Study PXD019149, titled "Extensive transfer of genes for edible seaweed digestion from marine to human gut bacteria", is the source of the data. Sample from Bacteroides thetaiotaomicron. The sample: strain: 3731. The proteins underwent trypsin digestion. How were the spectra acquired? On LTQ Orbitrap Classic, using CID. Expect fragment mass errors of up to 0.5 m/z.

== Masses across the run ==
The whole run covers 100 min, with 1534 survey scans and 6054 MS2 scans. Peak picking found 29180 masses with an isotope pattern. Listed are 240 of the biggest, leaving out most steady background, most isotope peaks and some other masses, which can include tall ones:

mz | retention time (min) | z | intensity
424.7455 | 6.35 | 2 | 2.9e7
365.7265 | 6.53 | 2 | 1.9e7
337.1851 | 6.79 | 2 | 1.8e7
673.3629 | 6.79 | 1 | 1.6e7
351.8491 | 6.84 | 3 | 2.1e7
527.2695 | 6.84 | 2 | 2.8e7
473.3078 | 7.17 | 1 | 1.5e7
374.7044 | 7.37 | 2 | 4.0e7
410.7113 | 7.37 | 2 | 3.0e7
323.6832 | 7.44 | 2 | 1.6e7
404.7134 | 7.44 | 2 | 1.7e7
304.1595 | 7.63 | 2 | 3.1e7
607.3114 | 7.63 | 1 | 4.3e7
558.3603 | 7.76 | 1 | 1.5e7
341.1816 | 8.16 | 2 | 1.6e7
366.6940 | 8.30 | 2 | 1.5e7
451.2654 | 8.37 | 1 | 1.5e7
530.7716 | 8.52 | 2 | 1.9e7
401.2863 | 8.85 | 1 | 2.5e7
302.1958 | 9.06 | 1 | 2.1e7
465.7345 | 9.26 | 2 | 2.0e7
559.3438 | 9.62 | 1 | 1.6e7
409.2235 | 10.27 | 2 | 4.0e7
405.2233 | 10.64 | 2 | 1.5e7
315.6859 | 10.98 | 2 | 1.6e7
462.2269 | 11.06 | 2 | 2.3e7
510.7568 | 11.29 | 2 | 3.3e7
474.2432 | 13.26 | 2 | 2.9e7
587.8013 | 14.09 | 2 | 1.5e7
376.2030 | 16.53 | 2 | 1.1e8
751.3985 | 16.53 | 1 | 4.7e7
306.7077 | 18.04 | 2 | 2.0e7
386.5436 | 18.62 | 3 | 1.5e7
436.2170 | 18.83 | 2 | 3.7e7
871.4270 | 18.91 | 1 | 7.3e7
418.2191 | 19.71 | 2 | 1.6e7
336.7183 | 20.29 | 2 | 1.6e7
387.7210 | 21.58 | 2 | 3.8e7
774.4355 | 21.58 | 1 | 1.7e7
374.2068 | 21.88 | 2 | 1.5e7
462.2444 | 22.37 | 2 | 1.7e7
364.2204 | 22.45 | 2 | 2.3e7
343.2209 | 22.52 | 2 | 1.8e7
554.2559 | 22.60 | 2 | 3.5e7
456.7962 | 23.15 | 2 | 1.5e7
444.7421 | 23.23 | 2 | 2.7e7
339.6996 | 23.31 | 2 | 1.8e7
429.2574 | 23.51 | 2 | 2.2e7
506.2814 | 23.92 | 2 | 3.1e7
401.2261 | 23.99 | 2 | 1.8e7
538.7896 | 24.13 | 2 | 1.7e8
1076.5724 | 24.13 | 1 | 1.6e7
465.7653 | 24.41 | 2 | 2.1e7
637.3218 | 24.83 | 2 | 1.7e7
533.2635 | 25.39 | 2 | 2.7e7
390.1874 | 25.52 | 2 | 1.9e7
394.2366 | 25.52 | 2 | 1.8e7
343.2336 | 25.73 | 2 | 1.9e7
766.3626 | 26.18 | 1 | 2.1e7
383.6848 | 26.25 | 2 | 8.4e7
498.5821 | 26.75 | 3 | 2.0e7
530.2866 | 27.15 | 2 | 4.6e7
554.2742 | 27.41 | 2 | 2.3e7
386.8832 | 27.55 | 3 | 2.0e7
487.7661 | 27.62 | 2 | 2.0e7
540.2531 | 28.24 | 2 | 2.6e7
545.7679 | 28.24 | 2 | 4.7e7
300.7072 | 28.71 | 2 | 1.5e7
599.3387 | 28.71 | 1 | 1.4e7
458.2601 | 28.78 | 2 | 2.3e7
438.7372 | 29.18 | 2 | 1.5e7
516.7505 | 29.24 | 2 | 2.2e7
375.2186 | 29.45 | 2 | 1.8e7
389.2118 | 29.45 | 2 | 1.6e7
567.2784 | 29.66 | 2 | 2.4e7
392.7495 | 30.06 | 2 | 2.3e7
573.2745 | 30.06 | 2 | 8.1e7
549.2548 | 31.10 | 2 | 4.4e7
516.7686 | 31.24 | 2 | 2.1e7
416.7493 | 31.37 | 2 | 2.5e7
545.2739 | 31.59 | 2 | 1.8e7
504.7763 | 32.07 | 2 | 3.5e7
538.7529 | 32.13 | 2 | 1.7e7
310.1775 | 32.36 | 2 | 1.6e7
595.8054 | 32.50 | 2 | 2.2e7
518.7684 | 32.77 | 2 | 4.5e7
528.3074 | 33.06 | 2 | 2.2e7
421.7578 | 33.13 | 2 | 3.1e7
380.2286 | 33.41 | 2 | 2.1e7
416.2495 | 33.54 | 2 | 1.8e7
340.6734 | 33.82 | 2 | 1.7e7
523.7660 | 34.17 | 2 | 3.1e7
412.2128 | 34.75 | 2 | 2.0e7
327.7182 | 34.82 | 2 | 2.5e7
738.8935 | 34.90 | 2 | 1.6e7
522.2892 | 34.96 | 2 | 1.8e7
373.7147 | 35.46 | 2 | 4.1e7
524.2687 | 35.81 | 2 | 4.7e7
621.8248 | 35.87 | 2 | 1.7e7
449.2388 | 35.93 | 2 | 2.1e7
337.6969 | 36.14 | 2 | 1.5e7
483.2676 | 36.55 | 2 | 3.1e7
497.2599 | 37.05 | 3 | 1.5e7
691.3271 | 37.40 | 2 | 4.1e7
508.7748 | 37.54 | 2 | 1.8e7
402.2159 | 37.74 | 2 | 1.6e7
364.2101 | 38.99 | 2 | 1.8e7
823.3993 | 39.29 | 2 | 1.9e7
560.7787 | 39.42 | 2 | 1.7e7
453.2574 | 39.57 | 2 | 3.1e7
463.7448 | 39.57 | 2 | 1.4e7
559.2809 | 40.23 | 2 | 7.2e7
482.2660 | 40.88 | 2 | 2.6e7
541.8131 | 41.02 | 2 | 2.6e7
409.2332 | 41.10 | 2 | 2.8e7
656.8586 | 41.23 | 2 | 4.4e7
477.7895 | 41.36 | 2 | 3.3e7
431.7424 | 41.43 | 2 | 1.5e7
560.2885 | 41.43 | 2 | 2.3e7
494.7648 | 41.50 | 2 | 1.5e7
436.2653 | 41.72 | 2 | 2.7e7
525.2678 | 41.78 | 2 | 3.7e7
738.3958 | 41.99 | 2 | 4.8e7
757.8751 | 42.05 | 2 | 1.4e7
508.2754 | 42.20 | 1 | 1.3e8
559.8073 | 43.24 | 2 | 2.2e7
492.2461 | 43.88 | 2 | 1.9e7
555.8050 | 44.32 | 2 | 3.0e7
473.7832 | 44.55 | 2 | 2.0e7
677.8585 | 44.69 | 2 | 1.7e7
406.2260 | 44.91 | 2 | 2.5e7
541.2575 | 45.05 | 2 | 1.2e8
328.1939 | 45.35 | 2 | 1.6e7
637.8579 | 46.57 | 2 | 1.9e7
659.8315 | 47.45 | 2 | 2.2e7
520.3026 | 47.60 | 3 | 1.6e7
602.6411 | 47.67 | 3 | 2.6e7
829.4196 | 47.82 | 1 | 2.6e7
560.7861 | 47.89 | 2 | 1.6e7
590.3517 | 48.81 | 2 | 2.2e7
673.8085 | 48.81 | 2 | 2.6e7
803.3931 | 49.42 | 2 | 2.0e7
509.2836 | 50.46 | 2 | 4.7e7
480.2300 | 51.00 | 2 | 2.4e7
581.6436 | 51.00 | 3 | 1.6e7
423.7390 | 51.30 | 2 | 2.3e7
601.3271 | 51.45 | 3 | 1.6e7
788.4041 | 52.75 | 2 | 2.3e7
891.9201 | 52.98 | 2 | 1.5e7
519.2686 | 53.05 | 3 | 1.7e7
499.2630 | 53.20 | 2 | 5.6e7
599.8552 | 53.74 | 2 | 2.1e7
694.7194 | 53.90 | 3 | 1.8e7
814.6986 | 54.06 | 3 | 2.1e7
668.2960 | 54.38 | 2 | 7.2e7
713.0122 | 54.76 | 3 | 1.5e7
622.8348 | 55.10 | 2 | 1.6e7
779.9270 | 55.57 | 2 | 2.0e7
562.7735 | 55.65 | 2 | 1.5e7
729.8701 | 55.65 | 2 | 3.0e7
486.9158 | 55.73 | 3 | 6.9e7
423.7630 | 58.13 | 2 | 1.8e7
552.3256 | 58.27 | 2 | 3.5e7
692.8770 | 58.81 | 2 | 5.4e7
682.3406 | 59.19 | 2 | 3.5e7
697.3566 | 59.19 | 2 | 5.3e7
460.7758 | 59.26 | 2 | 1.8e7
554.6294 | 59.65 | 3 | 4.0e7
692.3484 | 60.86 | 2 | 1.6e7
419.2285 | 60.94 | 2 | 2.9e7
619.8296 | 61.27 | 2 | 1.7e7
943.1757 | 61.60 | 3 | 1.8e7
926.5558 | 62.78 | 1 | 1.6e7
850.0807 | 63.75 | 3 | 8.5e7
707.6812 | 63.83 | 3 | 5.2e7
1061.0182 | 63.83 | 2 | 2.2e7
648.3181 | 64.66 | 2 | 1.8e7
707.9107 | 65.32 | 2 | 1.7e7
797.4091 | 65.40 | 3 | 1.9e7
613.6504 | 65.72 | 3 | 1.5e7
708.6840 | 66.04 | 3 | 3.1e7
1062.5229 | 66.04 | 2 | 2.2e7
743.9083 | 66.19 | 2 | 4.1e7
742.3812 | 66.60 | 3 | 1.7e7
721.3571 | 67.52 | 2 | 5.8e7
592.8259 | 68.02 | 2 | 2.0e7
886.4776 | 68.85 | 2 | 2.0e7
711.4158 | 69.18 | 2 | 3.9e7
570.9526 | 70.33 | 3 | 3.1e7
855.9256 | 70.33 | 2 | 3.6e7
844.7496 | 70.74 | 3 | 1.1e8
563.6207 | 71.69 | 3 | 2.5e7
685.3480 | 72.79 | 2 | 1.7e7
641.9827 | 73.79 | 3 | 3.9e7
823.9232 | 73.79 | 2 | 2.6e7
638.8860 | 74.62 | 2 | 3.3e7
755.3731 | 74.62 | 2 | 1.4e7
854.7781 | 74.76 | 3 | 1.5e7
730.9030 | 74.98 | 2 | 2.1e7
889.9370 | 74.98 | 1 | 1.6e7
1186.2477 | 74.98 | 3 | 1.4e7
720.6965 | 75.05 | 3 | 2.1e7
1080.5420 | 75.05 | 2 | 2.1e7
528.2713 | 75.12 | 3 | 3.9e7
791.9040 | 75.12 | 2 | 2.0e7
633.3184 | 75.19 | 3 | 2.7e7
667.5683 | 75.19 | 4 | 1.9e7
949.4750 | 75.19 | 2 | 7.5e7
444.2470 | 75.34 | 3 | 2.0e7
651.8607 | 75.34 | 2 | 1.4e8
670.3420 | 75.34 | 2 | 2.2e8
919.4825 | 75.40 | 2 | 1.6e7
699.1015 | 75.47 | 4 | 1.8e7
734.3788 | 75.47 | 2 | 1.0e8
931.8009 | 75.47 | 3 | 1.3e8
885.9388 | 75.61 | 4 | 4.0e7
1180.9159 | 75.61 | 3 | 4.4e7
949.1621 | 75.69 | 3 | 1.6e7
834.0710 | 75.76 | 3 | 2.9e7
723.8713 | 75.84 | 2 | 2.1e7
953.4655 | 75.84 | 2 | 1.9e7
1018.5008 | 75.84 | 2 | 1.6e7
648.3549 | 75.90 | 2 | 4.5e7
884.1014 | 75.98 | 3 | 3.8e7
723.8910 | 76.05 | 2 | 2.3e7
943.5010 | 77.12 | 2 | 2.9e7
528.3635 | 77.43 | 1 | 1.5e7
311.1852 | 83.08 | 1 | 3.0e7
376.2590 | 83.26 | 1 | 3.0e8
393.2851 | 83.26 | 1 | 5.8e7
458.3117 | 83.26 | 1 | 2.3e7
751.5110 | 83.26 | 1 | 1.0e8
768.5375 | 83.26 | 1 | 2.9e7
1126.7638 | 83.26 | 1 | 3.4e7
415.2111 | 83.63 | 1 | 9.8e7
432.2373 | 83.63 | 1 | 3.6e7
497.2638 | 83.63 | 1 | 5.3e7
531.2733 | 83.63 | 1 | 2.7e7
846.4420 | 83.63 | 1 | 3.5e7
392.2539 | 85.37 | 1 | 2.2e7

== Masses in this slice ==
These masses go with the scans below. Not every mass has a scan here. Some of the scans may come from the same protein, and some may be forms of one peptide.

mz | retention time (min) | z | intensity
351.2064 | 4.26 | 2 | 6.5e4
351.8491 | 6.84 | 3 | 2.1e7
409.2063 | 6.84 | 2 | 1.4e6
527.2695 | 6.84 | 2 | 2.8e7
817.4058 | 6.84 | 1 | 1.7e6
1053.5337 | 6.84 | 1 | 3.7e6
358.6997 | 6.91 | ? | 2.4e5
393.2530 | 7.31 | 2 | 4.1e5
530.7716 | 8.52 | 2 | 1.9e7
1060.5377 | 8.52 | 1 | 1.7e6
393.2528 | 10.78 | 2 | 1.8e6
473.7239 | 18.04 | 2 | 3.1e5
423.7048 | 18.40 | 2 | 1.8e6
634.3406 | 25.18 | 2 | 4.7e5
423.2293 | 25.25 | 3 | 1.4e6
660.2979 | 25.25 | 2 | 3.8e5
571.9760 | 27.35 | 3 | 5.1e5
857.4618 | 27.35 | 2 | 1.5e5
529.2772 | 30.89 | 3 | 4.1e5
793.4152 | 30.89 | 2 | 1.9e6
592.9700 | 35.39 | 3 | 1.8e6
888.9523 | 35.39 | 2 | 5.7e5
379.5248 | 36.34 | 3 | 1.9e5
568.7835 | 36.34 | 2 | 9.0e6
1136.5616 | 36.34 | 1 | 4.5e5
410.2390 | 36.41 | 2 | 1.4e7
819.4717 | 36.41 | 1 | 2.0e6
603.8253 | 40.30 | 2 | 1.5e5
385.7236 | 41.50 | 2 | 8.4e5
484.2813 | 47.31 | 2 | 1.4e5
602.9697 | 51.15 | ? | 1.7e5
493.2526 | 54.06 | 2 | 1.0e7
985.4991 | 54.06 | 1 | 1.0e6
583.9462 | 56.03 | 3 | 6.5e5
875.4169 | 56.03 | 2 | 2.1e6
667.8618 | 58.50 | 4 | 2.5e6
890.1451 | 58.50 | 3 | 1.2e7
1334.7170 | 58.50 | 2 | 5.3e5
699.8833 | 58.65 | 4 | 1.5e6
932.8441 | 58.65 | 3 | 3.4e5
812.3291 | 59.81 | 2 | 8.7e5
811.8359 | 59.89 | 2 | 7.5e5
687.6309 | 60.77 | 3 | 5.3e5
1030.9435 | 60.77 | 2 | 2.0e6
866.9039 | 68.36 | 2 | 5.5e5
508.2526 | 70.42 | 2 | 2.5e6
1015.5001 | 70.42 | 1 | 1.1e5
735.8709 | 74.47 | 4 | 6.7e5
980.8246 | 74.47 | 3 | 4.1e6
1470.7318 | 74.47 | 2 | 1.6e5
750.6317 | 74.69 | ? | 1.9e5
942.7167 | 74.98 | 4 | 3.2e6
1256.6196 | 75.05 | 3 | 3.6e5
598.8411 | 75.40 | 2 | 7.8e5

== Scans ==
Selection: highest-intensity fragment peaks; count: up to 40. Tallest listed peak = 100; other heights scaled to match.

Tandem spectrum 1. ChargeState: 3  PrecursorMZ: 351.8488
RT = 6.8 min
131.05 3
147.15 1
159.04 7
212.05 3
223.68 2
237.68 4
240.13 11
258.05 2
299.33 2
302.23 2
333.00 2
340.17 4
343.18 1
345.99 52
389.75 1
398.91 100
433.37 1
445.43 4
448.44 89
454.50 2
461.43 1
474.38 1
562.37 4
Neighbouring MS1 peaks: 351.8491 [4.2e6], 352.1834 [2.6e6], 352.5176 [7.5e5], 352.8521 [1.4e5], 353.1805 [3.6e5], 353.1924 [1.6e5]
Fragment matches: y5 (562.37); y7²⁺ (398.91); y8²⁺ (448.44); y8³⁺ (299.33); y9³⁺ (333.00); b2 (159.04); b9²⁺ (454.50); b3-H2O (240.13); b5-H2O²⁺ (237.68); b6-H2O²⁺ (302.23); b9-H2O²⁺ (445.43); a2 (131.05); prec-H2O³⁺ (345.99)
Candidate: GTVPHEQSAK
Match probability: 0.99

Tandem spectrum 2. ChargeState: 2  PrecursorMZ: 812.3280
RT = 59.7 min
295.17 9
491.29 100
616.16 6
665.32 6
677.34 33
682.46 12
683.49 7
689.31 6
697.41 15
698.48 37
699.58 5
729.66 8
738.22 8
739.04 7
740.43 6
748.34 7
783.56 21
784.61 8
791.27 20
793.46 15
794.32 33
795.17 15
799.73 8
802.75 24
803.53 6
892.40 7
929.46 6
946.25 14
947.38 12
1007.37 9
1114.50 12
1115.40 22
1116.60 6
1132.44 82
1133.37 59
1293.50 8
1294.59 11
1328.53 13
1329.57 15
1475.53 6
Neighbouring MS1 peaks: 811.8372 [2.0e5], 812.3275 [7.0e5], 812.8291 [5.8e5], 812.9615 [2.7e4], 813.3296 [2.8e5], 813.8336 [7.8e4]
Fragment matches: y2 (295.17); y4 (491.29); y5 (677.34); y6 (791.27); y7 (892.40); y8 (1007.37); y11 (1294.59); b12 (1329.57); b9-H2O (929.46); b10-H2O (1115.40); b10-H2O iso1 (1116.60)
Candidate: DITN[+0.9840]GDDTNWPVM[+15.9949]E
Match probability: 0.85
Alternatives: something unlisted (confidence 0.15)

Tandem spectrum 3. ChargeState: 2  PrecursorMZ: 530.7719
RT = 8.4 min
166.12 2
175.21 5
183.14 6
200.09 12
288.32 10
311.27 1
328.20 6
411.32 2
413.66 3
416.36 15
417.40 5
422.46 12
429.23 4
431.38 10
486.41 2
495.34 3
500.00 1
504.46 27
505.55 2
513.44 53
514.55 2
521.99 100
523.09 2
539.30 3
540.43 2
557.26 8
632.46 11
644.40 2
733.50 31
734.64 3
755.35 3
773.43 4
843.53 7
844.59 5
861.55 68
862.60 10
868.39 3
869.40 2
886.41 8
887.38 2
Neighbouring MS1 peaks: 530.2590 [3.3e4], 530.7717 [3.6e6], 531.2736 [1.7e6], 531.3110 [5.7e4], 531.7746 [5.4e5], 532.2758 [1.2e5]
Fragment matches: y1 (175.21); y2 (288.32); y4 (504.46); y5 (632.46); y6 (733.50); y7 (861.55); y7²⁺ (431.38); y8²⁺ (495.34); b2 (200.09); b3 (328.20); b4 (429.23); b5 (557.26); b6 (644.40); b7 (773.43); b8 (886.41); y7-H2O (843.53); y7-H2O²⁺ (422.46); b2-NH3 (183.14); b3-NH3 (311.27); b4-H2O (411.32); b5-H2O (539.30); b7-H2O (755.35); prec-H2O²⁺ (521.99); y4 iso1 (505.55); y6 iso1 (734.64); y7 iso1 (862.60); b8 iso1 (887.38)
Candidate: AQQTQSEIR
Match probability: 0.99

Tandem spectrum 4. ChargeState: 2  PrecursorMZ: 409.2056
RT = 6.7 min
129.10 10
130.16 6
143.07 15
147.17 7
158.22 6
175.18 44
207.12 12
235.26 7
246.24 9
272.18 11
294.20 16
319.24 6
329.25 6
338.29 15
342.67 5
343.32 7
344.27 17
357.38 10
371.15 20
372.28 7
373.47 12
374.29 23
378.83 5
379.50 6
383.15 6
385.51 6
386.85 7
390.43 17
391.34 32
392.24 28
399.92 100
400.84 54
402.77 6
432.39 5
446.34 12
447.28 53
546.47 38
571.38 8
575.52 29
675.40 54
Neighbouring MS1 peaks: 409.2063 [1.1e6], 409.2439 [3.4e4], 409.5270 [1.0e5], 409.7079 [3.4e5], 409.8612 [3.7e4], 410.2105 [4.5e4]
Fragment matches: y1 (147.17); y3 (319.24); y4 (390.43); y5 (447.28); y6 (546.47); y7 (675.40); y7²⁺ (338.29); b2 (143.07); b3 (272.18); b4 (371.15); y1-H2O (129.10); a4 (343.32); prec-H2O²⁺ (399.92)
Candidate: AAEVGADGK
Match probability: 0.99

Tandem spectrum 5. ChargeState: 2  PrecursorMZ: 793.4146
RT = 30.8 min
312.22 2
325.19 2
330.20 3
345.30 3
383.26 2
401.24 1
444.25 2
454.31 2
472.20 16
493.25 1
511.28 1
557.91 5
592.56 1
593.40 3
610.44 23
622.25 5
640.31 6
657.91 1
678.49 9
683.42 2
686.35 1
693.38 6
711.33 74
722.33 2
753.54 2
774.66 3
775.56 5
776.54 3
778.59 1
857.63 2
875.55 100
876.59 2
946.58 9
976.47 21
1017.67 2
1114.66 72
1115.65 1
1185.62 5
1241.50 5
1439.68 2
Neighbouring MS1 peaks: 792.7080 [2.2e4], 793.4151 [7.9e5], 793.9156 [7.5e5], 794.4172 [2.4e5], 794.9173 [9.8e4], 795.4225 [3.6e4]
Fragment matches: y3 (345.30); y6 (610.44); y9 (875.55); y10 (946.58); y12 (1114.66); y12²⁺ (557.91); y13 (1185.62); y15²⁺ (722.33); b5 (472.20); b7 (640.31); b8 (711.33); b11 (976.47); b14 (1241.50); b16 (1439.68); b4-H2O (383.26); b5-H2O (454.31); b7-H2O (622.25); b8-H2O (693.38); y9 iso1 (876.59); y12 iso1 (1115.65)
Candidate: AAEEAPAAPPAPPAPTK
Match probability: 0.99

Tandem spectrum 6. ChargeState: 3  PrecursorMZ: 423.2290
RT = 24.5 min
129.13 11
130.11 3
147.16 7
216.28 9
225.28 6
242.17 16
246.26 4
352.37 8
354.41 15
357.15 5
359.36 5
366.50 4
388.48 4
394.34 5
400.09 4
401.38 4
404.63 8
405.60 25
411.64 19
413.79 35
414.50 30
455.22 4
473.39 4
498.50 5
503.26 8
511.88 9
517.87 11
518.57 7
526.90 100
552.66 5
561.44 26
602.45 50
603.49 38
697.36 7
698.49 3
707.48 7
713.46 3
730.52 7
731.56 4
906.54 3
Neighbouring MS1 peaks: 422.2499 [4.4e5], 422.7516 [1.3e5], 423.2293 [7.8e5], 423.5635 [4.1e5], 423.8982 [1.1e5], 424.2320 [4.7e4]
Fragment matches: y1 (147.16); y2 (246.26); y3 (359.36); y4 (473.39); y6 (707.48); y6²⁺ (354.41); y7²⁺ (411.64); y9²⁺ (498.50); y10²⁺ (526.90); b2 (216.28); b10²⁺ (511.88); y1-H2O (129.13); y10-H2O²⁺ (517.87); b6 or b11²⁺ (561.44)
Candidate: SKGSSNPHNLVK
Match probability: 0.99

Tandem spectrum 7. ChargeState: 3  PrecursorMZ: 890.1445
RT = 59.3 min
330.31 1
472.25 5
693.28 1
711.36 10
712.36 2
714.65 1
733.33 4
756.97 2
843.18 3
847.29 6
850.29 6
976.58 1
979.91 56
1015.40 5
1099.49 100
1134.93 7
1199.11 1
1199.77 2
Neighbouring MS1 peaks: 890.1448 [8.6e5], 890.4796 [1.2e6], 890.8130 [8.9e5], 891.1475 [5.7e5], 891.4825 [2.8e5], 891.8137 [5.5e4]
Relative to scan 5, this peptide measures about 1082.60 Da heavier. The peaks in common include that scan's b5, b8 and b11. Shifted by that mass, divided by the ion's charge: scan 5's y12²⁺ to 1099.49 (y21²⁺ here).
Fragment matches: y15²⁺ (847.29); y18²⁺ (979.91); y19²⁺ (1015.40); y21²⁺ (1099.49); y21³⁺ (733.33); y22²⁺ (1134.93); y24³⁺ (843.18); b5 (472.25); b8 (711.36); b11 (976.58); b8 iso1 (712.36)
Candidate: AAEEAPAAPPAPPAPTKEEVLLTEIR
Match probability: 0.90

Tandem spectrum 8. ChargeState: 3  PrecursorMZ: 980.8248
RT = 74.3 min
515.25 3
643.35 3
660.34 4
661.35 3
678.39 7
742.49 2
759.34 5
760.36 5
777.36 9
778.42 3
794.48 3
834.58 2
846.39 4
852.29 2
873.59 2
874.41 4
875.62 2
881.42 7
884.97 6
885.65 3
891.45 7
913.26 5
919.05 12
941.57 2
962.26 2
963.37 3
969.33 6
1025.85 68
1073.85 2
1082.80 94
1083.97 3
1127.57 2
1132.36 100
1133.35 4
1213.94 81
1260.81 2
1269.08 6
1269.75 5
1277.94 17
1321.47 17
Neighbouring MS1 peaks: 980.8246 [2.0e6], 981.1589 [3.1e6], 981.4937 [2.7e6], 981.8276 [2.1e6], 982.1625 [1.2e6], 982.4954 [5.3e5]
Fragment matches: y7 (834.58); y10 (1127.57); y16²⁺ (884.97); y19²⁺ (1025.85); y20²⁺ (1082.80); y21²⁺ (1132.36); y22²⁺ (1213.94); y23²⁺ (1277.94); y24²⁺ (1321.47); y25³⁺ (919.05); b5 (515.25); b6 (678.39); b7 (777.36); b8 (891.45); b6-H2O (660.34); b7-H2O (759.34); b7-NH3 (760.36); b8-NH3 (874.41)
Candidate: GELSQYVNPAINVAIEDGHVTLTENEK
Match probability: 0.90

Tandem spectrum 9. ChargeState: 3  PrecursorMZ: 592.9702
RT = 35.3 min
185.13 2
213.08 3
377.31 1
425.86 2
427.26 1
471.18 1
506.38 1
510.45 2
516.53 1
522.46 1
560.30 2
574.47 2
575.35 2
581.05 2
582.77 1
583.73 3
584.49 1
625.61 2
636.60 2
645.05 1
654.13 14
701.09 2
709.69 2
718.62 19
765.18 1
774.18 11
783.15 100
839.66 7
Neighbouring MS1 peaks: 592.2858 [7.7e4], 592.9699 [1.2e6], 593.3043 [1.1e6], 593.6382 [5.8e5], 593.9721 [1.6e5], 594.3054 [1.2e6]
Fragment matches: y11²⁺ (625.61); y12²⁺ (654.13); y13²⁺ (718.62); y14²⁺ (783.15); y15²⁺ (839.66); y15³⁺ (560.30); b2 (213.08); y14-H2O²⁺ or y14-NH3²⁺ (774.18)
Candidate: VLEEGANTLSKEETTR
Match probability: 0.99

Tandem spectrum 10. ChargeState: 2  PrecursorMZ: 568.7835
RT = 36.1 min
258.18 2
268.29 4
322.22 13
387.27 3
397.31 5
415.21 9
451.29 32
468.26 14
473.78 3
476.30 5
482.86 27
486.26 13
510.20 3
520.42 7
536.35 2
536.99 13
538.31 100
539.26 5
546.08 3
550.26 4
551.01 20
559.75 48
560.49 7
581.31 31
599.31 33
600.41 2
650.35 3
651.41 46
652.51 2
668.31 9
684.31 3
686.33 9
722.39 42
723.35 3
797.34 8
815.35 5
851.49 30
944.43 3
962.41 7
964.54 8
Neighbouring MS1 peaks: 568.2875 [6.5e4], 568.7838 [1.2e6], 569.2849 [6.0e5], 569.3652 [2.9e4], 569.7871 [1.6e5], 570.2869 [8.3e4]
Fragment matches: y2 (322.22); y3 (451.29); y4 (538.31); y5 (651.41); y6 (722.39); y7 (851.49); y8 (964.54); y8²⁺ (482.86); b4 (415.21); b5 (486.26); b6 (599.31); b7 (686.33); b8 (815.35); b9 (962.41); b3-H2O (268.29); b4-H2O (397.31); b5-H2O (468.26); b6-H2O (581.31); b7-H2O (668.31); b8-H2O (797.34); b9-H2O (944.43); a3 (258.18); a4 (387.27); prec-H2O²⁺ (559.75); y4 iso1 (539.26); b6 iso1 (600.41); y5 iso1 (652.51); y6 iso1 (723.35)
Candidate: ATIEALSEM[+15.9949]R
Match probability: 0.99

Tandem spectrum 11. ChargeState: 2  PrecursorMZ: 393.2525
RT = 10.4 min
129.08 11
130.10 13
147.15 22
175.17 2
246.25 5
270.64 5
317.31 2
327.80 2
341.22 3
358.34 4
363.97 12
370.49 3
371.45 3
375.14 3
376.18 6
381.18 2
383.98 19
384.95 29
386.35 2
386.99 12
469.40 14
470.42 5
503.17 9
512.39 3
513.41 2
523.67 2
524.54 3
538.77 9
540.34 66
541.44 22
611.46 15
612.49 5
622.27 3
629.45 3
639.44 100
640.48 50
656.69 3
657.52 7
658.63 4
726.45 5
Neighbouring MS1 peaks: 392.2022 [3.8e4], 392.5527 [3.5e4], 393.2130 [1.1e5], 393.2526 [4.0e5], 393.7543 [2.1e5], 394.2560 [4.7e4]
Fragment matches: y1 (147.15); y2 (246.25); y3 (317.31); y6 (629.45); b3 (341.22); b4 (469.40); b5 (540.34); b6 (639.44); y1-NH3 (130.10); a5 (512.39); a1 or y1-H2O (129.08); a6 or y6-H2O (611.46); b4 iso1 (470.42); b5 iso1 (541.44); b6 iso1 (640.48)
Candidate: RIAQAVK
Match probability: 0.99

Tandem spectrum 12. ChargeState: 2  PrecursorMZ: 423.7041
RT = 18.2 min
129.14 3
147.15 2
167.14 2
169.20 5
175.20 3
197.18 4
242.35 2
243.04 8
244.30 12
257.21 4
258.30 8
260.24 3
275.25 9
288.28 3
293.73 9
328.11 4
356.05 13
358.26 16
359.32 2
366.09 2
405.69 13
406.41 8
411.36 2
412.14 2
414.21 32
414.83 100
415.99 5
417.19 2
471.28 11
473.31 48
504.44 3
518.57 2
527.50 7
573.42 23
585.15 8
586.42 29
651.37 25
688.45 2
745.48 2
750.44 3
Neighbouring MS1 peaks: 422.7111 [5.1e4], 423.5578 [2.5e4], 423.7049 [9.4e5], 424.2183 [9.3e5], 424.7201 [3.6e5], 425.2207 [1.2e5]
Fragment matches: y1 (147.15); y2 (244.30); y3 (358.26); y4 (473.31); y5 (586.42); y5²⁺ (293.73); y1-H2O (129.14); b2-H2O (243.04); b3-H2O (356.05); b4-H2O (471.28); b5-H2O (585.15); prec-H2O²⁺ (414.83); y3 iso1 (359.32)
Candidate: EMIDNPK
Match probability: 0.99

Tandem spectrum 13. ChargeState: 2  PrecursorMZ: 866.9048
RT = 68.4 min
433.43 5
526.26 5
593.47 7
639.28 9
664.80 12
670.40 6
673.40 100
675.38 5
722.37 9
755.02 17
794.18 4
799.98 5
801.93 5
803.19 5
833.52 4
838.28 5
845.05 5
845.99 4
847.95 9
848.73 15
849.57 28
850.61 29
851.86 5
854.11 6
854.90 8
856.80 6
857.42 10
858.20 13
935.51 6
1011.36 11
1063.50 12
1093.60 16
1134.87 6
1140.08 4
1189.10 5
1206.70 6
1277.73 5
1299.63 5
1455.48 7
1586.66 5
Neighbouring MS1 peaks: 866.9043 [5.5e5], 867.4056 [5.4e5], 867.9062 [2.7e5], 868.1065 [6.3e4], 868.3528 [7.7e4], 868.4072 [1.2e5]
Fragment matches: y4 (593.47); y5 (722.37); y7 (935.51); y8 (1063.50); y11²⁺ (673.40); y12²⁺ (755.02); b6 (670.40); b9 (1011.36); b13 (1586.66); prec-H2O²⁺ (858.20)
Candidate: [-17.0265]-QLYPNAQNVEWEMK
Match probability: 0.99

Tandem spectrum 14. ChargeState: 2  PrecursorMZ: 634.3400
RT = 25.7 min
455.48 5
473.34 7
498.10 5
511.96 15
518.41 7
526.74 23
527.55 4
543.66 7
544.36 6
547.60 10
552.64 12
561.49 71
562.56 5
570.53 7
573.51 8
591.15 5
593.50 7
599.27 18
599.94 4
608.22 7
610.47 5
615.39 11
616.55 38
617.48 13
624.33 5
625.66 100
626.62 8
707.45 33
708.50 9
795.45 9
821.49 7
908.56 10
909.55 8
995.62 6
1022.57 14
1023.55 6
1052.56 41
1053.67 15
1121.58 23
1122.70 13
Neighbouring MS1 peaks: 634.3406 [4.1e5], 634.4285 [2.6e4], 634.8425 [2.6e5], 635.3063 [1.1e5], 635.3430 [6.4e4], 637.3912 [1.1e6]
The same neutral mass as scan 6, in a different charge state. Recurring here: that scan's b10²⁺, y4, y6 and y10²⁺.
Fragment matches: y4 (473.34); y5 (610.47); y6 (707.45); y7 (821.49); y8 (908.56); y9 (995.62); y10 (1052.56); y10²⁺ (526.74); b8 (795.45); b10 (1022.57); b10²⁺ (511.96); b11 (1121.58); y5-NH3 (593.50); b6-NH3 (544.36); b11²⁺ or b6 (561.49); prec-H2O²⁺ (625.66); y6 iso1 (708.50); b10 iso1 (1023.55); y10 iso1 (1053.67); b11 iso1 (1122.70)
Candidate: SKGSSNPHNLVK
Match probability: 0.99

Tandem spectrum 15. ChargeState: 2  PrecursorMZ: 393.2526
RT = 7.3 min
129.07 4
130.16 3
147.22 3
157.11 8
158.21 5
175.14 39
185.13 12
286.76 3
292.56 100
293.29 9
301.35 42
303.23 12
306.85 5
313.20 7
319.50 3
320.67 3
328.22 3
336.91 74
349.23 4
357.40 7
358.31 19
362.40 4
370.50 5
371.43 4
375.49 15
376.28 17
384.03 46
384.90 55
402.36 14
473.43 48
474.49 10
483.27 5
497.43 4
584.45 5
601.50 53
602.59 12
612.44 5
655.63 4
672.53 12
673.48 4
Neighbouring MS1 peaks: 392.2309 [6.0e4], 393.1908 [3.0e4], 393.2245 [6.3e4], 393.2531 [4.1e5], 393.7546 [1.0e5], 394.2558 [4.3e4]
Fragment matches: y1 (175.14); y2 (303.23); y3 (402.36); y4 (473.43); y5 (601.50); y5²⁺ (301.35); y6 (672.53); y6²⁺ (336.91); b2 (185.13); b3 (313.20); b5 (483.27); y5-NH3 (584.45); a2 or y1-H2O (157.11); y4 iso1 (474.49); y5 iso1 (602.59); y6 iso1 (673.48)
Candidate: IAQAVKR
Match probability: 0.99

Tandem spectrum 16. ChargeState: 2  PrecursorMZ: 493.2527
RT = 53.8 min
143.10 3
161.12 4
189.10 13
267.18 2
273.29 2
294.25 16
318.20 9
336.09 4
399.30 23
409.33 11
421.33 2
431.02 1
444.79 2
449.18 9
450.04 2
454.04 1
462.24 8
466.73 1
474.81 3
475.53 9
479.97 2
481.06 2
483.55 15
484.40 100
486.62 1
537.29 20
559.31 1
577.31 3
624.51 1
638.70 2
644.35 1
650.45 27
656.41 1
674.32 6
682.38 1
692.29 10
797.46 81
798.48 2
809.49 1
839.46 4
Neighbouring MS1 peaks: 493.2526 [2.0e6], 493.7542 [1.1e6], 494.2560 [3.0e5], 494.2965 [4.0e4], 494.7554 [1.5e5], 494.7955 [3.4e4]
Fragment matches: y2 (294.25); y3 (409.33); y4 (537.29); y5 (650.45); y6 (797.46); y6²⁺ (399.30); b2 (189.10); b3 (336.09); b4 (449.18); b5 (577.31); b6 (692.29); b7 (839.46); b3-H2O (318.20); b6-H2O (674.32); a2 (161.12); a4 (421.33); prec-H2O²⁺ (484.40); b4 iso1 (450.04); y6 iso1 (798.48)
Candidate: STFLQDFK
Match probability: 0.99

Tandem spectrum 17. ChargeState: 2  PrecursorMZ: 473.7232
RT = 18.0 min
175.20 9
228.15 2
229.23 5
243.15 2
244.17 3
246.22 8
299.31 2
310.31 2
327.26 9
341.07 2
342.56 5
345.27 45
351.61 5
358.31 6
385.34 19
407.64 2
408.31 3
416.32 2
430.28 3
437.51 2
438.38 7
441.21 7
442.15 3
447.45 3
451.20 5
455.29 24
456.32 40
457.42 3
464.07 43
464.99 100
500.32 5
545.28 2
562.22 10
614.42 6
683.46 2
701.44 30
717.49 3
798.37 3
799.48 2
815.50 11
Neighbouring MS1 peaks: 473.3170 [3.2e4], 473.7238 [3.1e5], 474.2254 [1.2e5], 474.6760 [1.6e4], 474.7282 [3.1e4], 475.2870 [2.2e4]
Fragment matches: y1 (175.20); y3 (385.34); y4 (500.32); y5 (614.42); y6 (701.44); y7 (815.50); y7²⁺ (408.31); b2 (246.22); b5 (562.22); y6-H2O (683.46); y7-NH3 (798.37); b2-H2O (228.15); b2-NH3 (229.23); b4-NH3 (430.28); b5-NH3 (545.28); prec-H2O²⁺ (464.99)
Candidate: MNSNDPIR
Match probability: 0.99

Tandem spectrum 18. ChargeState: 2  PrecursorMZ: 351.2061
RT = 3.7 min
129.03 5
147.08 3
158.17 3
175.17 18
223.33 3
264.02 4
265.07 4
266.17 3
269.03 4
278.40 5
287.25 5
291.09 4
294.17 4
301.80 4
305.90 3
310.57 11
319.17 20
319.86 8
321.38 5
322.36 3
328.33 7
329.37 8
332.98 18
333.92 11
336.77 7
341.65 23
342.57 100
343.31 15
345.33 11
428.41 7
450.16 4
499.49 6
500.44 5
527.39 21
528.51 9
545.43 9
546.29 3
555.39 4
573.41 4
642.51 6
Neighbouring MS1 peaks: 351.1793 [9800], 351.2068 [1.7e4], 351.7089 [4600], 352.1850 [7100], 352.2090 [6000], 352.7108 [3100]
Fragment matches: no ion series assigned
Candidate: no confident match

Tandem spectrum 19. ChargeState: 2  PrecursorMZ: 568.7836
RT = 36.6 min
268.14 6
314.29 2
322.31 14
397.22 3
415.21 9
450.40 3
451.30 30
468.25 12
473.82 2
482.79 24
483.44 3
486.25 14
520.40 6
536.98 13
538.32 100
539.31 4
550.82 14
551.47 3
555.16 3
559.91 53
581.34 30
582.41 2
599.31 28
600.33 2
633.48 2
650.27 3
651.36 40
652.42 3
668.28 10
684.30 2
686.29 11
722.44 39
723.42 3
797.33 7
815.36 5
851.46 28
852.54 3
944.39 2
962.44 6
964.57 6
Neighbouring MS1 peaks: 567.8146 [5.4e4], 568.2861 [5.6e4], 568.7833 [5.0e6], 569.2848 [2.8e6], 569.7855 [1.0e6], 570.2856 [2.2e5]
The same precursor as scan 10 and at about the same time. Shared peaks include that scan's y2, y3, y4, y5, y6, y7, y8 and y8²⁺.
Fragment matches: y2 (322.31); y3 (451.30); y4 (538.32); y5 (651.36); y6 (722.44); y7 (851.46); y8 (964.57); y8²⁺ (482.79); b4 (415.21); b5 (486.25); b6 (599.31); b7 (686.29); b8 (815.36); b9 (962.44); y4-H2O (520.40); y5-H2O (633.48); b3-H2O (268.14); b4-H2O (397.22); b5-H2O (468.25); b6-H2O (581.34); b7-H2O (668.28); b8-H2O (797.33); b9-H2O (944.39); prec-H2O²⁺ (559.91); y4 iso1 (539.31); b6-H2O iso1 (582.41); b6 iso1 (600.33); y5 iso1 (652.42); y6 iso1 (723.42); y7 iso1 (852.54)
Candidate: ATIEALSEM[+15.9949]R
Match probability: 0.99

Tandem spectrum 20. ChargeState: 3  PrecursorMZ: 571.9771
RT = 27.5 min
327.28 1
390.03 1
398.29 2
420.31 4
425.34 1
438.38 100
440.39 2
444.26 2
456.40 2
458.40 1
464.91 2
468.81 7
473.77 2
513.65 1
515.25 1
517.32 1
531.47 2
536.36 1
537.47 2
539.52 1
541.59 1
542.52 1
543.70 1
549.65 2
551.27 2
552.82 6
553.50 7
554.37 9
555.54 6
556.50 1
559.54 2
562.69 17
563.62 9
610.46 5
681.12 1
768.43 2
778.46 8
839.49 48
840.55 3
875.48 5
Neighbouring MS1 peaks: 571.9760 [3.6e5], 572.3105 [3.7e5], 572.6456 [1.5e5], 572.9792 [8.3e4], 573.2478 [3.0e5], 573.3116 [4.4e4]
Compared with scan 5, the neutral mass is about 128.09 Da heavier. Shared peaks include scan 5's y6 and y9. Shifted by that mass: scan 5's b7 to 768.43 (b8 here), b8 to 839.49 (b9 here).
Fragment matches: y6 (610.46); y8 (778.46); y9 (875.48); y9²⁺ (438.38); b8 (768.43); b9 (839.49); b9²⁺ (420.31); b10²⁺ (468.81); b12²⁺ (552.82); y4-H2O (398.29); y10-H2O²⁺ (464.91); b9 iso1 (840.55)
Candidate: KAAEEAPAAPPAPPAPTK
Match probability: 0.90

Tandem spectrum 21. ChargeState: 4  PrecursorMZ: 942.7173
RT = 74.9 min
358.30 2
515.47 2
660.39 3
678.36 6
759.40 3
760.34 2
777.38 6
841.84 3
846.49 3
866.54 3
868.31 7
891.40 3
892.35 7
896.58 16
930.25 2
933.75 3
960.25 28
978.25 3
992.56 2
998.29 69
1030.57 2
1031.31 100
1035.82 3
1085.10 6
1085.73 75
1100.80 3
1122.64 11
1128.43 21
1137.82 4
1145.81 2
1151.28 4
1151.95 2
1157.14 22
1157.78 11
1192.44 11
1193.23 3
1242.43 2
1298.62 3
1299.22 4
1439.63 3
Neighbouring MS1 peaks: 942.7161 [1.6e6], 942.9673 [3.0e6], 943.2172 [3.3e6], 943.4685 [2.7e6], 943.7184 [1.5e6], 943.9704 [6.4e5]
Compared with scan 8, the neutral mass is about 827.39 Da heavier. The peaks in common include that scan's b6, b7 and b8. Moved by the same mass, divided by the ion's charge: that scan's y16²⁺ to 1298.62 (y23²⁺ here).
Fragment matches: y3 (358.30); y7 (846.49); y17²⁺ (978.25); y18²⁺ (1035.82); y21²⁺ (1192.44); y23²⁺ (1298.62); y26³⁺ (960.25); y27³⁺ (998.29); y28³⁺ (1031.31); b6 (678.36); b7 (777.38); b8 (891.40); b6-H2O (660.39); b7-H2O (759.40)
Candidate: GELSQYVNPAINVAIEDGHVTLTENEKEMIDNPK
Match probability: 0.90

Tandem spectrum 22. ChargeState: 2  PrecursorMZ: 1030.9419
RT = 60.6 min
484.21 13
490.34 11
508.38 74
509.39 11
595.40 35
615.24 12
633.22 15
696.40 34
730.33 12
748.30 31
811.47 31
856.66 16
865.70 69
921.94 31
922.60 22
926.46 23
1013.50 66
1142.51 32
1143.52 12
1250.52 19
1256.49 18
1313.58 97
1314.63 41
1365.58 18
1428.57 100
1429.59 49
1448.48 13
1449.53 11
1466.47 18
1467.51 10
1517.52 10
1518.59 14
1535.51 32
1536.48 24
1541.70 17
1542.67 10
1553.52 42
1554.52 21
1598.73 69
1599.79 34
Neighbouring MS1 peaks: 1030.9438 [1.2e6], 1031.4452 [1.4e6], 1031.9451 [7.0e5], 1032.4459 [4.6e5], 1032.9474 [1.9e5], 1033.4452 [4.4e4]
Fragment matches: y4 (508.38); y5 (595.40); y6 (696.40); y7 (811.47); y8 (926.46); y10 (1142.51); y11 (1256.49); y12 (1313.58); y13 (1428.57); y14 (1541.70); y15 (1598.73); y16²⁺ (865.70); y17²⁺ (921.94); b6 (633.22); b7 (748.30); b12 (1250.52); b13 (1365.58); b14 (1466.47); b15 (1553.52); y4-H2O (490.34); b6-H2O (615.24); b7-H2O (730.33); y4 iso1 (509.39); y10 iso1 (1143.52); y12 iso1 (1314.63); y13 iso1 (1429.59); b14 iso1 (1467.51); y14 iso1 (1542.67); b15 iso1 (1554.52); y15 iso1 (1599.79)
Candidate: MSLMGLDGNDTDDTSPTYK
Match probability: 0.99

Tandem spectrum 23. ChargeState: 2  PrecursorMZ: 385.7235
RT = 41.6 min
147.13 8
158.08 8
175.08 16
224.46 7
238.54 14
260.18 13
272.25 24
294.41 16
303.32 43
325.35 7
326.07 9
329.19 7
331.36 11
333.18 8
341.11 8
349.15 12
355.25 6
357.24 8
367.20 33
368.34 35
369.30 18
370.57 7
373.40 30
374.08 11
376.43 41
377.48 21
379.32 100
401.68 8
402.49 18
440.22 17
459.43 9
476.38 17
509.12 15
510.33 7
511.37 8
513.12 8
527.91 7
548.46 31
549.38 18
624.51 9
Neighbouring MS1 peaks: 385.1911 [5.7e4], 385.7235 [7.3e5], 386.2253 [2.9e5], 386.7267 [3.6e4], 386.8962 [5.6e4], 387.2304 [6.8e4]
Fragment matches: no ion series assigned
Candidate: unknown

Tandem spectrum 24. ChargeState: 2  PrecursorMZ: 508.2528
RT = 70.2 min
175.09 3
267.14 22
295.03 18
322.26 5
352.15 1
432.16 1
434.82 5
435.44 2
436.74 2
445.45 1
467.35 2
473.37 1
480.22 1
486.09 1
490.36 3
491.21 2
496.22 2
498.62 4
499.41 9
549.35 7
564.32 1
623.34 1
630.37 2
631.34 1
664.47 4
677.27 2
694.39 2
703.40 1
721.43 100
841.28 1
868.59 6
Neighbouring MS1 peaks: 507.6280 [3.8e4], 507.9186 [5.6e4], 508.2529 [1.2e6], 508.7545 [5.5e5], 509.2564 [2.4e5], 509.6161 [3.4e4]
Fragment matches: y1 (175.09); y2 (322.26); y3 (435.44); y4 (549.35); y5 (664.47); y6 (721.43); y7 (868.59); y7²⁺ (434.82); b2 (295.03); b4 (467.35); b6-NH3 (677.27); a2 (267.14); prec-H2O²⁺ (499.41)
Candidate: FFGDNLFR
Match probability: 0.99

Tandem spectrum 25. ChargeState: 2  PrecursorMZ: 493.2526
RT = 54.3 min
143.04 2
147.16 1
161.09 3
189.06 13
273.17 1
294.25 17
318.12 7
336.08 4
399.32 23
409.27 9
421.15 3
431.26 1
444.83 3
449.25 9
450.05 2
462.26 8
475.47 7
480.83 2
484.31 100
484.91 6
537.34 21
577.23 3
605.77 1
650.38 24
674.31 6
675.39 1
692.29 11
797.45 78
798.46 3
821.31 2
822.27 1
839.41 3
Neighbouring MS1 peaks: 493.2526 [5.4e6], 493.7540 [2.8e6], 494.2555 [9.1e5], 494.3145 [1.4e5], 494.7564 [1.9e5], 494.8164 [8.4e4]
Same precursor as scan 16. Shared peaks include that scan's b6, b7, y2, y3, y4, y5, y6 and y6²⁺.
Fragment matches: y1 (147.16); y2 (294.25); y3 (409.27); y4 (537.34); y5 (650.38); y6 (797.45); y6²⁺ (399.32); b2 (189.06); b3 (336.08); b4 (449.25); b5 (577.23); b6 (692.29); b7 (839.41); b3-H2O (318.12); b4-H2O (431.26); b6-H2O (674.31); a2 (161.09); prec-H2O²⁺ (484.31); b4 iso1 (450.05); y6 iso1 (798.46)
Candidate: STFLQDFK
Match probability: 0.99

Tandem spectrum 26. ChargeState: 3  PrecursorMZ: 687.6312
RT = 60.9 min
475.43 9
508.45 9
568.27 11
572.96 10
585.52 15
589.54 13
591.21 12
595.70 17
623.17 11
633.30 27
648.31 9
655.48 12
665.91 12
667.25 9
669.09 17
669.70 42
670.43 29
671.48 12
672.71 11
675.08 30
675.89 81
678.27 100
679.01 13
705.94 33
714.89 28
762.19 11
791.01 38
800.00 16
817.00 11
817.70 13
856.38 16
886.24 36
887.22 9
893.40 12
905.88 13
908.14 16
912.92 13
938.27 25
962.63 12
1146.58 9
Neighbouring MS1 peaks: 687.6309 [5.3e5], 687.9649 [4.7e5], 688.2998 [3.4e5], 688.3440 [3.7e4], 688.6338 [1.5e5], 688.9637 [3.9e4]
Fragment matches: y4 (508.45); y13²⁺ (714.89); y15²⁺ (800.00); b6 (633.30); b11²⁺ (568.27); y13-H2O²⁺ (705.94); y15-H2O²⁺ (791.01); b16-H2O²⁺ (817.00)
Candidate: MSLMGLDGNDTDDTSPTYK
Match probability: 0.60
Alternatives: something unlisted (confidence 0.40)

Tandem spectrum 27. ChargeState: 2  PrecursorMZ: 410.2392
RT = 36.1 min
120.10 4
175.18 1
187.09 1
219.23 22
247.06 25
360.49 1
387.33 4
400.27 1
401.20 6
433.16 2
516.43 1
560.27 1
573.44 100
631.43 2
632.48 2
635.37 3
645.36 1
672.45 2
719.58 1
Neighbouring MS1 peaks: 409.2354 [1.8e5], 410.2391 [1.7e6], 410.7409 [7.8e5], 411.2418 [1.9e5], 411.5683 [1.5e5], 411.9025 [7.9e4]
Fragment matches: y1 (175.18); y3 (387.33); y5 (573.44); b2 (247.06); b6 (645.36); a2 (219.23); prec-H2O²⁺ (401.20)
Candidate: FVGEVIR
Match probability: 0.99

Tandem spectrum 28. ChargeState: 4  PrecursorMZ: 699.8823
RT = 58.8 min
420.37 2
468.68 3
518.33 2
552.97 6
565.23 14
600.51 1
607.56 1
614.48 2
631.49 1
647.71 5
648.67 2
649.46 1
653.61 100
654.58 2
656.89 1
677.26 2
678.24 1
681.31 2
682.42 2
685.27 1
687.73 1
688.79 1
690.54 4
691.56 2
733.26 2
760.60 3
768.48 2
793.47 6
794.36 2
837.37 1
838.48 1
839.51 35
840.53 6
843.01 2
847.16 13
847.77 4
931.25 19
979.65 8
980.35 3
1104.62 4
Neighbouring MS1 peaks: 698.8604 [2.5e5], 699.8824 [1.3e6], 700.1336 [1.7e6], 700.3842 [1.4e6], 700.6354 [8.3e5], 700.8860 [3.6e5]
Relative to scan 7, this peptide measures about 128.09 Da heavier. Recurring here: scan 7's y15²⁺, y18²⁺ and y24³⁺. Moved by the same mass: that scan's b8 to 839.51 (b9 here), b11 to 1104.62 (b12 here).
Fragment matches: y4 (518.33); y15²⁺ (847.16); y15³⁺ (565.23); y17²⁺ (931.25); y18²⁺ (979.65); y18³⁺ (653.61); y24³⁺ (843.01); b9 (839.51); b12 (1104.62); b12²⁺ (552.97); b9 iso1 (840.53)
Candidate: KAAEEAPAAPPAPPAPTKEEVLLTEIR
Match probability: 0.90

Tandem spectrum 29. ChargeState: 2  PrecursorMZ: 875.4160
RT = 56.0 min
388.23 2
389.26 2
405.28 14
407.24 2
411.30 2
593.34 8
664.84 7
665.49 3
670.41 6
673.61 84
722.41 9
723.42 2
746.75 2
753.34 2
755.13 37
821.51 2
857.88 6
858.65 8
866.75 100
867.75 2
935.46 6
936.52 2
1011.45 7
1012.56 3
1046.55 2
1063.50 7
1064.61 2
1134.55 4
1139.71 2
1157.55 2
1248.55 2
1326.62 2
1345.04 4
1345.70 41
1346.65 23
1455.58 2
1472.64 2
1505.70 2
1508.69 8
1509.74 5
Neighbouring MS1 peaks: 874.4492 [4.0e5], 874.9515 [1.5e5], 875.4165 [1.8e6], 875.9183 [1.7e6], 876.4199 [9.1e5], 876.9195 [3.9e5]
Compared with scan 13, this peptide measures about 17.02 Da heavier. The peaks in common include that scan's y4, y5, y7, y8, y11²⁺ and y12²⁺.
Fragment matches: y3 (407.24); y4 (593.34); y5 (722.41); y6 (821.51); y7 (935.46); y8 (1063.50); y9 (1134.55); y11 (1345.70); y11²⁺ (673.61); y12 (1508.69); y12²⁺ (755.13); b3 (405.28); b10 (1157.55); b12 (1472.64); y8-NH3 (1046.55); b3-NH3 (388.23); b6-NH3 (670.41); b9-NH3 (1011.45); b11-NH3 (1326.62); b12-NH3 (1455.58); prec-H2O²⁺ (866.75); y5 iso1 (723.42); y7 iso1 (936.52); b9-NH3 iso1 (1012.56); y8 iso1 (1064.61); y11 iso1 (1346.65); y12 iso1 (1509.74)
Candidate: QLYPNAQNVEWEMK
Match probability: 0.99

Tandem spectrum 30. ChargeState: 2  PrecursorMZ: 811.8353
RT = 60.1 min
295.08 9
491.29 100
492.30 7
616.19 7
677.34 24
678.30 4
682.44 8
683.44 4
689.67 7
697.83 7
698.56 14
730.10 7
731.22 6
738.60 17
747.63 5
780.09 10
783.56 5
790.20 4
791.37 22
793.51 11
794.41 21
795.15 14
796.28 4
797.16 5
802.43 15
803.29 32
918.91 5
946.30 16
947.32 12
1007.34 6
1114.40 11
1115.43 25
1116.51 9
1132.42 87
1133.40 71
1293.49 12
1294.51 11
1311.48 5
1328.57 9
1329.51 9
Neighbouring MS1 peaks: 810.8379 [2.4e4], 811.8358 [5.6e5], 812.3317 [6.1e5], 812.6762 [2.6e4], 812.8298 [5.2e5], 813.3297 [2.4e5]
Against scan 2, this peptide measures about 0.99 Da lighter. The peaks in common include that scan's y2, y4, y5, y6 and y8.
Fragment matches: y2 (295.08); y4 (491.29); y5 (677.34); y6 (791.37); y8 (1007.34); y11 (1293.49); b6 (616.19); b9 (946.30); b10 (1132.42); b12 (1328.57); b10-H2O (1114.40); b10-NH3 (1115.43); b12-NH3 (1311.48); prec-H2O²⁺ (803.29); y4 iso1 (492.30); y5 iso1 (678.30); b9 iso1 (947.32); b10-NH3 iso1 (1116.51); b10 iso1 (1133.40); y11 iso1 (1294.51); b12 iso1 (1329.51)
Candidate: DITNGDDTNWPVM[+15.9949]E
Match probability: 0.99

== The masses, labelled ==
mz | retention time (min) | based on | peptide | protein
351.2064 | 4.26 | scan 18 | unlabelled | -
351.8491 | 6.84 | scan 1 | GTVPHEQSAK | rpsE
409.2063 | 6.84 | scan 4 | AAEVGADGK | mscL
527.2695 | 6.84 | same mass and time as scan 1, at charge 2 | GTVPHEQSAK | rpsE
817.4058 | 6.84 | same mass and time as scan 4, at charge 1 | AAEVGADGK | mscL
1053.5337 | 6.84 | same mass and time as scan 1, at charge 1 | GTVPHEQSAK | rpsE
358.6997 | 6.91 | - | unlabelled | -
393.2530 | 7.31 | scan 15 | IAQAVKR | rpsR
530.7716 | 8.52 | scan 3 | AQQTQSEIR | rpsR
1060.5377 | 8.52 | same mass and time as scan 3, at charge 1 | AQQTQSEIR | rpsR
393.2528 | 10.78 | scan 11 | RIAQAVK | rpsR
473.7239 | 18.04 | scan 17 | MNSNDPIR | DUF4980 domain-containing protein (A0AB34AME7)
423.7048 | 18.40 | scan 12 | EMIDNPK | rplF
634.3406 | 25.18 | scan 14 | SKGSSNPHNLVK | rpsE
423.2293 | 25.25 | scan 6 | SKGSSNPHNLVK | rpsE
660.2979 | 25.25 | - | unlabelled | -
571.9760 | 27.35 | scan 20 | KAAEEAPAAPPAPPAPTK | mscL
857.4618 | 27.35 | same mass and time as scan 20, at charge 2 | KAAEEAPAAPPAPPAPTK | mscL
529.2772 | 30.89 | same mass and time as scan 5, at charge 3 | AAEEAPAAPPAPPAPTK | mscL
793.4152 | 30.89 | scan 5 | AAEEAPAAPPAPPAPTK | mscL
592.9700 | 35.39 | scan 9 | VLEEGANTLSKEETTR | yocK
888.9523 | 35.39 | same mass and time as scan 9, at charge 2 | VLEEGANTLSKEETTR | yocK
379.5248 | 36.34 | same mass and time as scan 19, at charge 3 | ATIEALSEM[+15.9949]R | rpsE
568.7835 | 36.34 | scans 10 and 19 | ATIEALSEM[+15.9949]R | rpsE
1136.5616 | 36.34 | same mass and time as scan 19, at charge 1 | ATIEALSEM[+15.9949]R | rpsE
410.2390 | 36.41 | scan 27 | FVGEVIR | rplF
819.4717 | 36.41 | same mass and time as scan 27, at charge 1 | FVGEVIR | rplF
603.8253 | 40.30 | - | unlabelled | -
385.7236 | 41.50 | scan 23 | unlabelled | -
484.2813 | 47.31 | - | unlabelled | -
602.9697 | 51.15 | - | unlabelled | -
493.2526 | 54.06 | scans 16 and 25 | STFLQDFK | mscL
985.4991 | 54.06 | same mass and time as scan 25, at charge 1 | STFLQDFK | mscL
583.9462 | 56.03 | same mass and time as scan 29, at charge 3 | QLYPNAQNVEWEMK | Ribosome biogenesis protein (A0A415LTU1)
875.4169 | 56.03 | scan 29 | QLYPNAQNVEWEMK | Ribosome biogenesis protein (A0A415LTU1)
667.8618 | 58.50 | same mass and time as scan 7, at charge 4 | AAEEAPAAPPAPPAPTKEEVLLTEIR | mscL
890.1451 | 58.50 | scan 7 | AAEEAPAAPPAPPAPTKEEVLLTEIR | mscL
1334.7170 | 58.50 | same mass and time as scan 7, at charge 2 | AAEEAPAAPPAPPAPTKEEVLLTEIR | mscL
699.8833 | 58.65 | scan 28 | KAAEEAPAAPPAPPAPTKEEVLLTEIR | mscL
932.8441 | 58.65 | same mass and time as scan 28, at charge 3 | KAAEEAPAAPPAPPAPTKEEVLLTEIR | mscL
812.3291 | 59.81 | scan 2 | DITN[+0.9840]GDDTNWPVM[+15.9949]E | Ribosome biogenesis protein (A0A415LTU1)
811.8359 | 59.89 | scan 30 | DITNGDDTNWPVM[+15.9949]E | Ribosome biogenesis protein (A0A415LTU1)
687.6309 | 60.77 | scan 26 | MSLMGLDGNDTDDTSPTYK (uncertain) | yocK, if the peptide is right
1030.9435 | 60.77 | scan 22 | MSLMGLDGNDTDDTSPTYK | yocK
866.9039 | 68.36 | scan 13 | [-17.0265]-QLYPNAQNVEWEMK | Ribosome biogenesis protein (A0A415LTU1)
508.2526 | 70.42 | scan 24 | FFGDNLFR | leuD
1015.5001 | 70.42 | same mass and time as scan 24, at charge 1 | FFGDNLFR | leuD
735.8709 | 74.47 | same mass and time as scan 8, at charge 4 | GELSQYVNPAINVAIEDGHVTLTENEK | rplF
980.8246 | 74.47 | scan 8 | GELSQYVNPAINVAIEDGHVTLTENEK | rplF
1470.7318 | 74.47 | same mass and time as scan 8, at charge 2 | GELSQYVNPAINVAIEDGHVTLTENEK | rplF
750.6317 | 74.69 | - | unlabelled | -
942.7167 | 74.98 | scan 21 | GELSQYVNPAINVAIEDGHVTLTENEKEMIDNPK | rplF
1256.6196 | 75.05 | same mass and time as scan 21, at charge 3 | GELSQYVNPAINVAIEDGHVTLTENEKEMIDNPK | rplF
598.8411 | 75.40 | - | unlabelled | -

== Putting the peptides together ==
- Scans 1, 6, 10, 14 and 19: 3 peptides of Small ribosomal subunit protein uS5 (rpsE, Q8A493). These scans cover residues 84-93 and 132-153 of its 172 residues.
- Scans 2, 13, 29 and 30: 2 peptides of Ribosome biogenesis protein (DW011_24495, A0A415LTU1). These scans cover residues 43-56 and 153-166 of its 166 residues.
- Scans 3, 11 and 15: 3 peptides of Small ribosomal subunit protein bS18 (rpsR, Q8A5S6). These scans cover residues 2-10 and 68-75 of its 90 residues.
- Scans 4, 5, 7, 16, 20, 25 and 28: 6 peptides of Large-conductance mechanosensitive channel (mscL, Q89ZV7). These scans cover residues 4-11, 66-74 and 115-141 of its 148 residues.
- Scans 8, 12, 21 and 27: 4 peptides of Large ribosomal subunit protein uL6 (rplF, Q8A491). These scans cover residues 31-64 and 173-179 of its 189 residues.
- Scans 9 and 22: 2 peptides of Molecular chaperone DnaK (yocK, A0A0P0F0A3). These scans cover residues 35-69 of its 126 residues. Scan 26 may belong here too.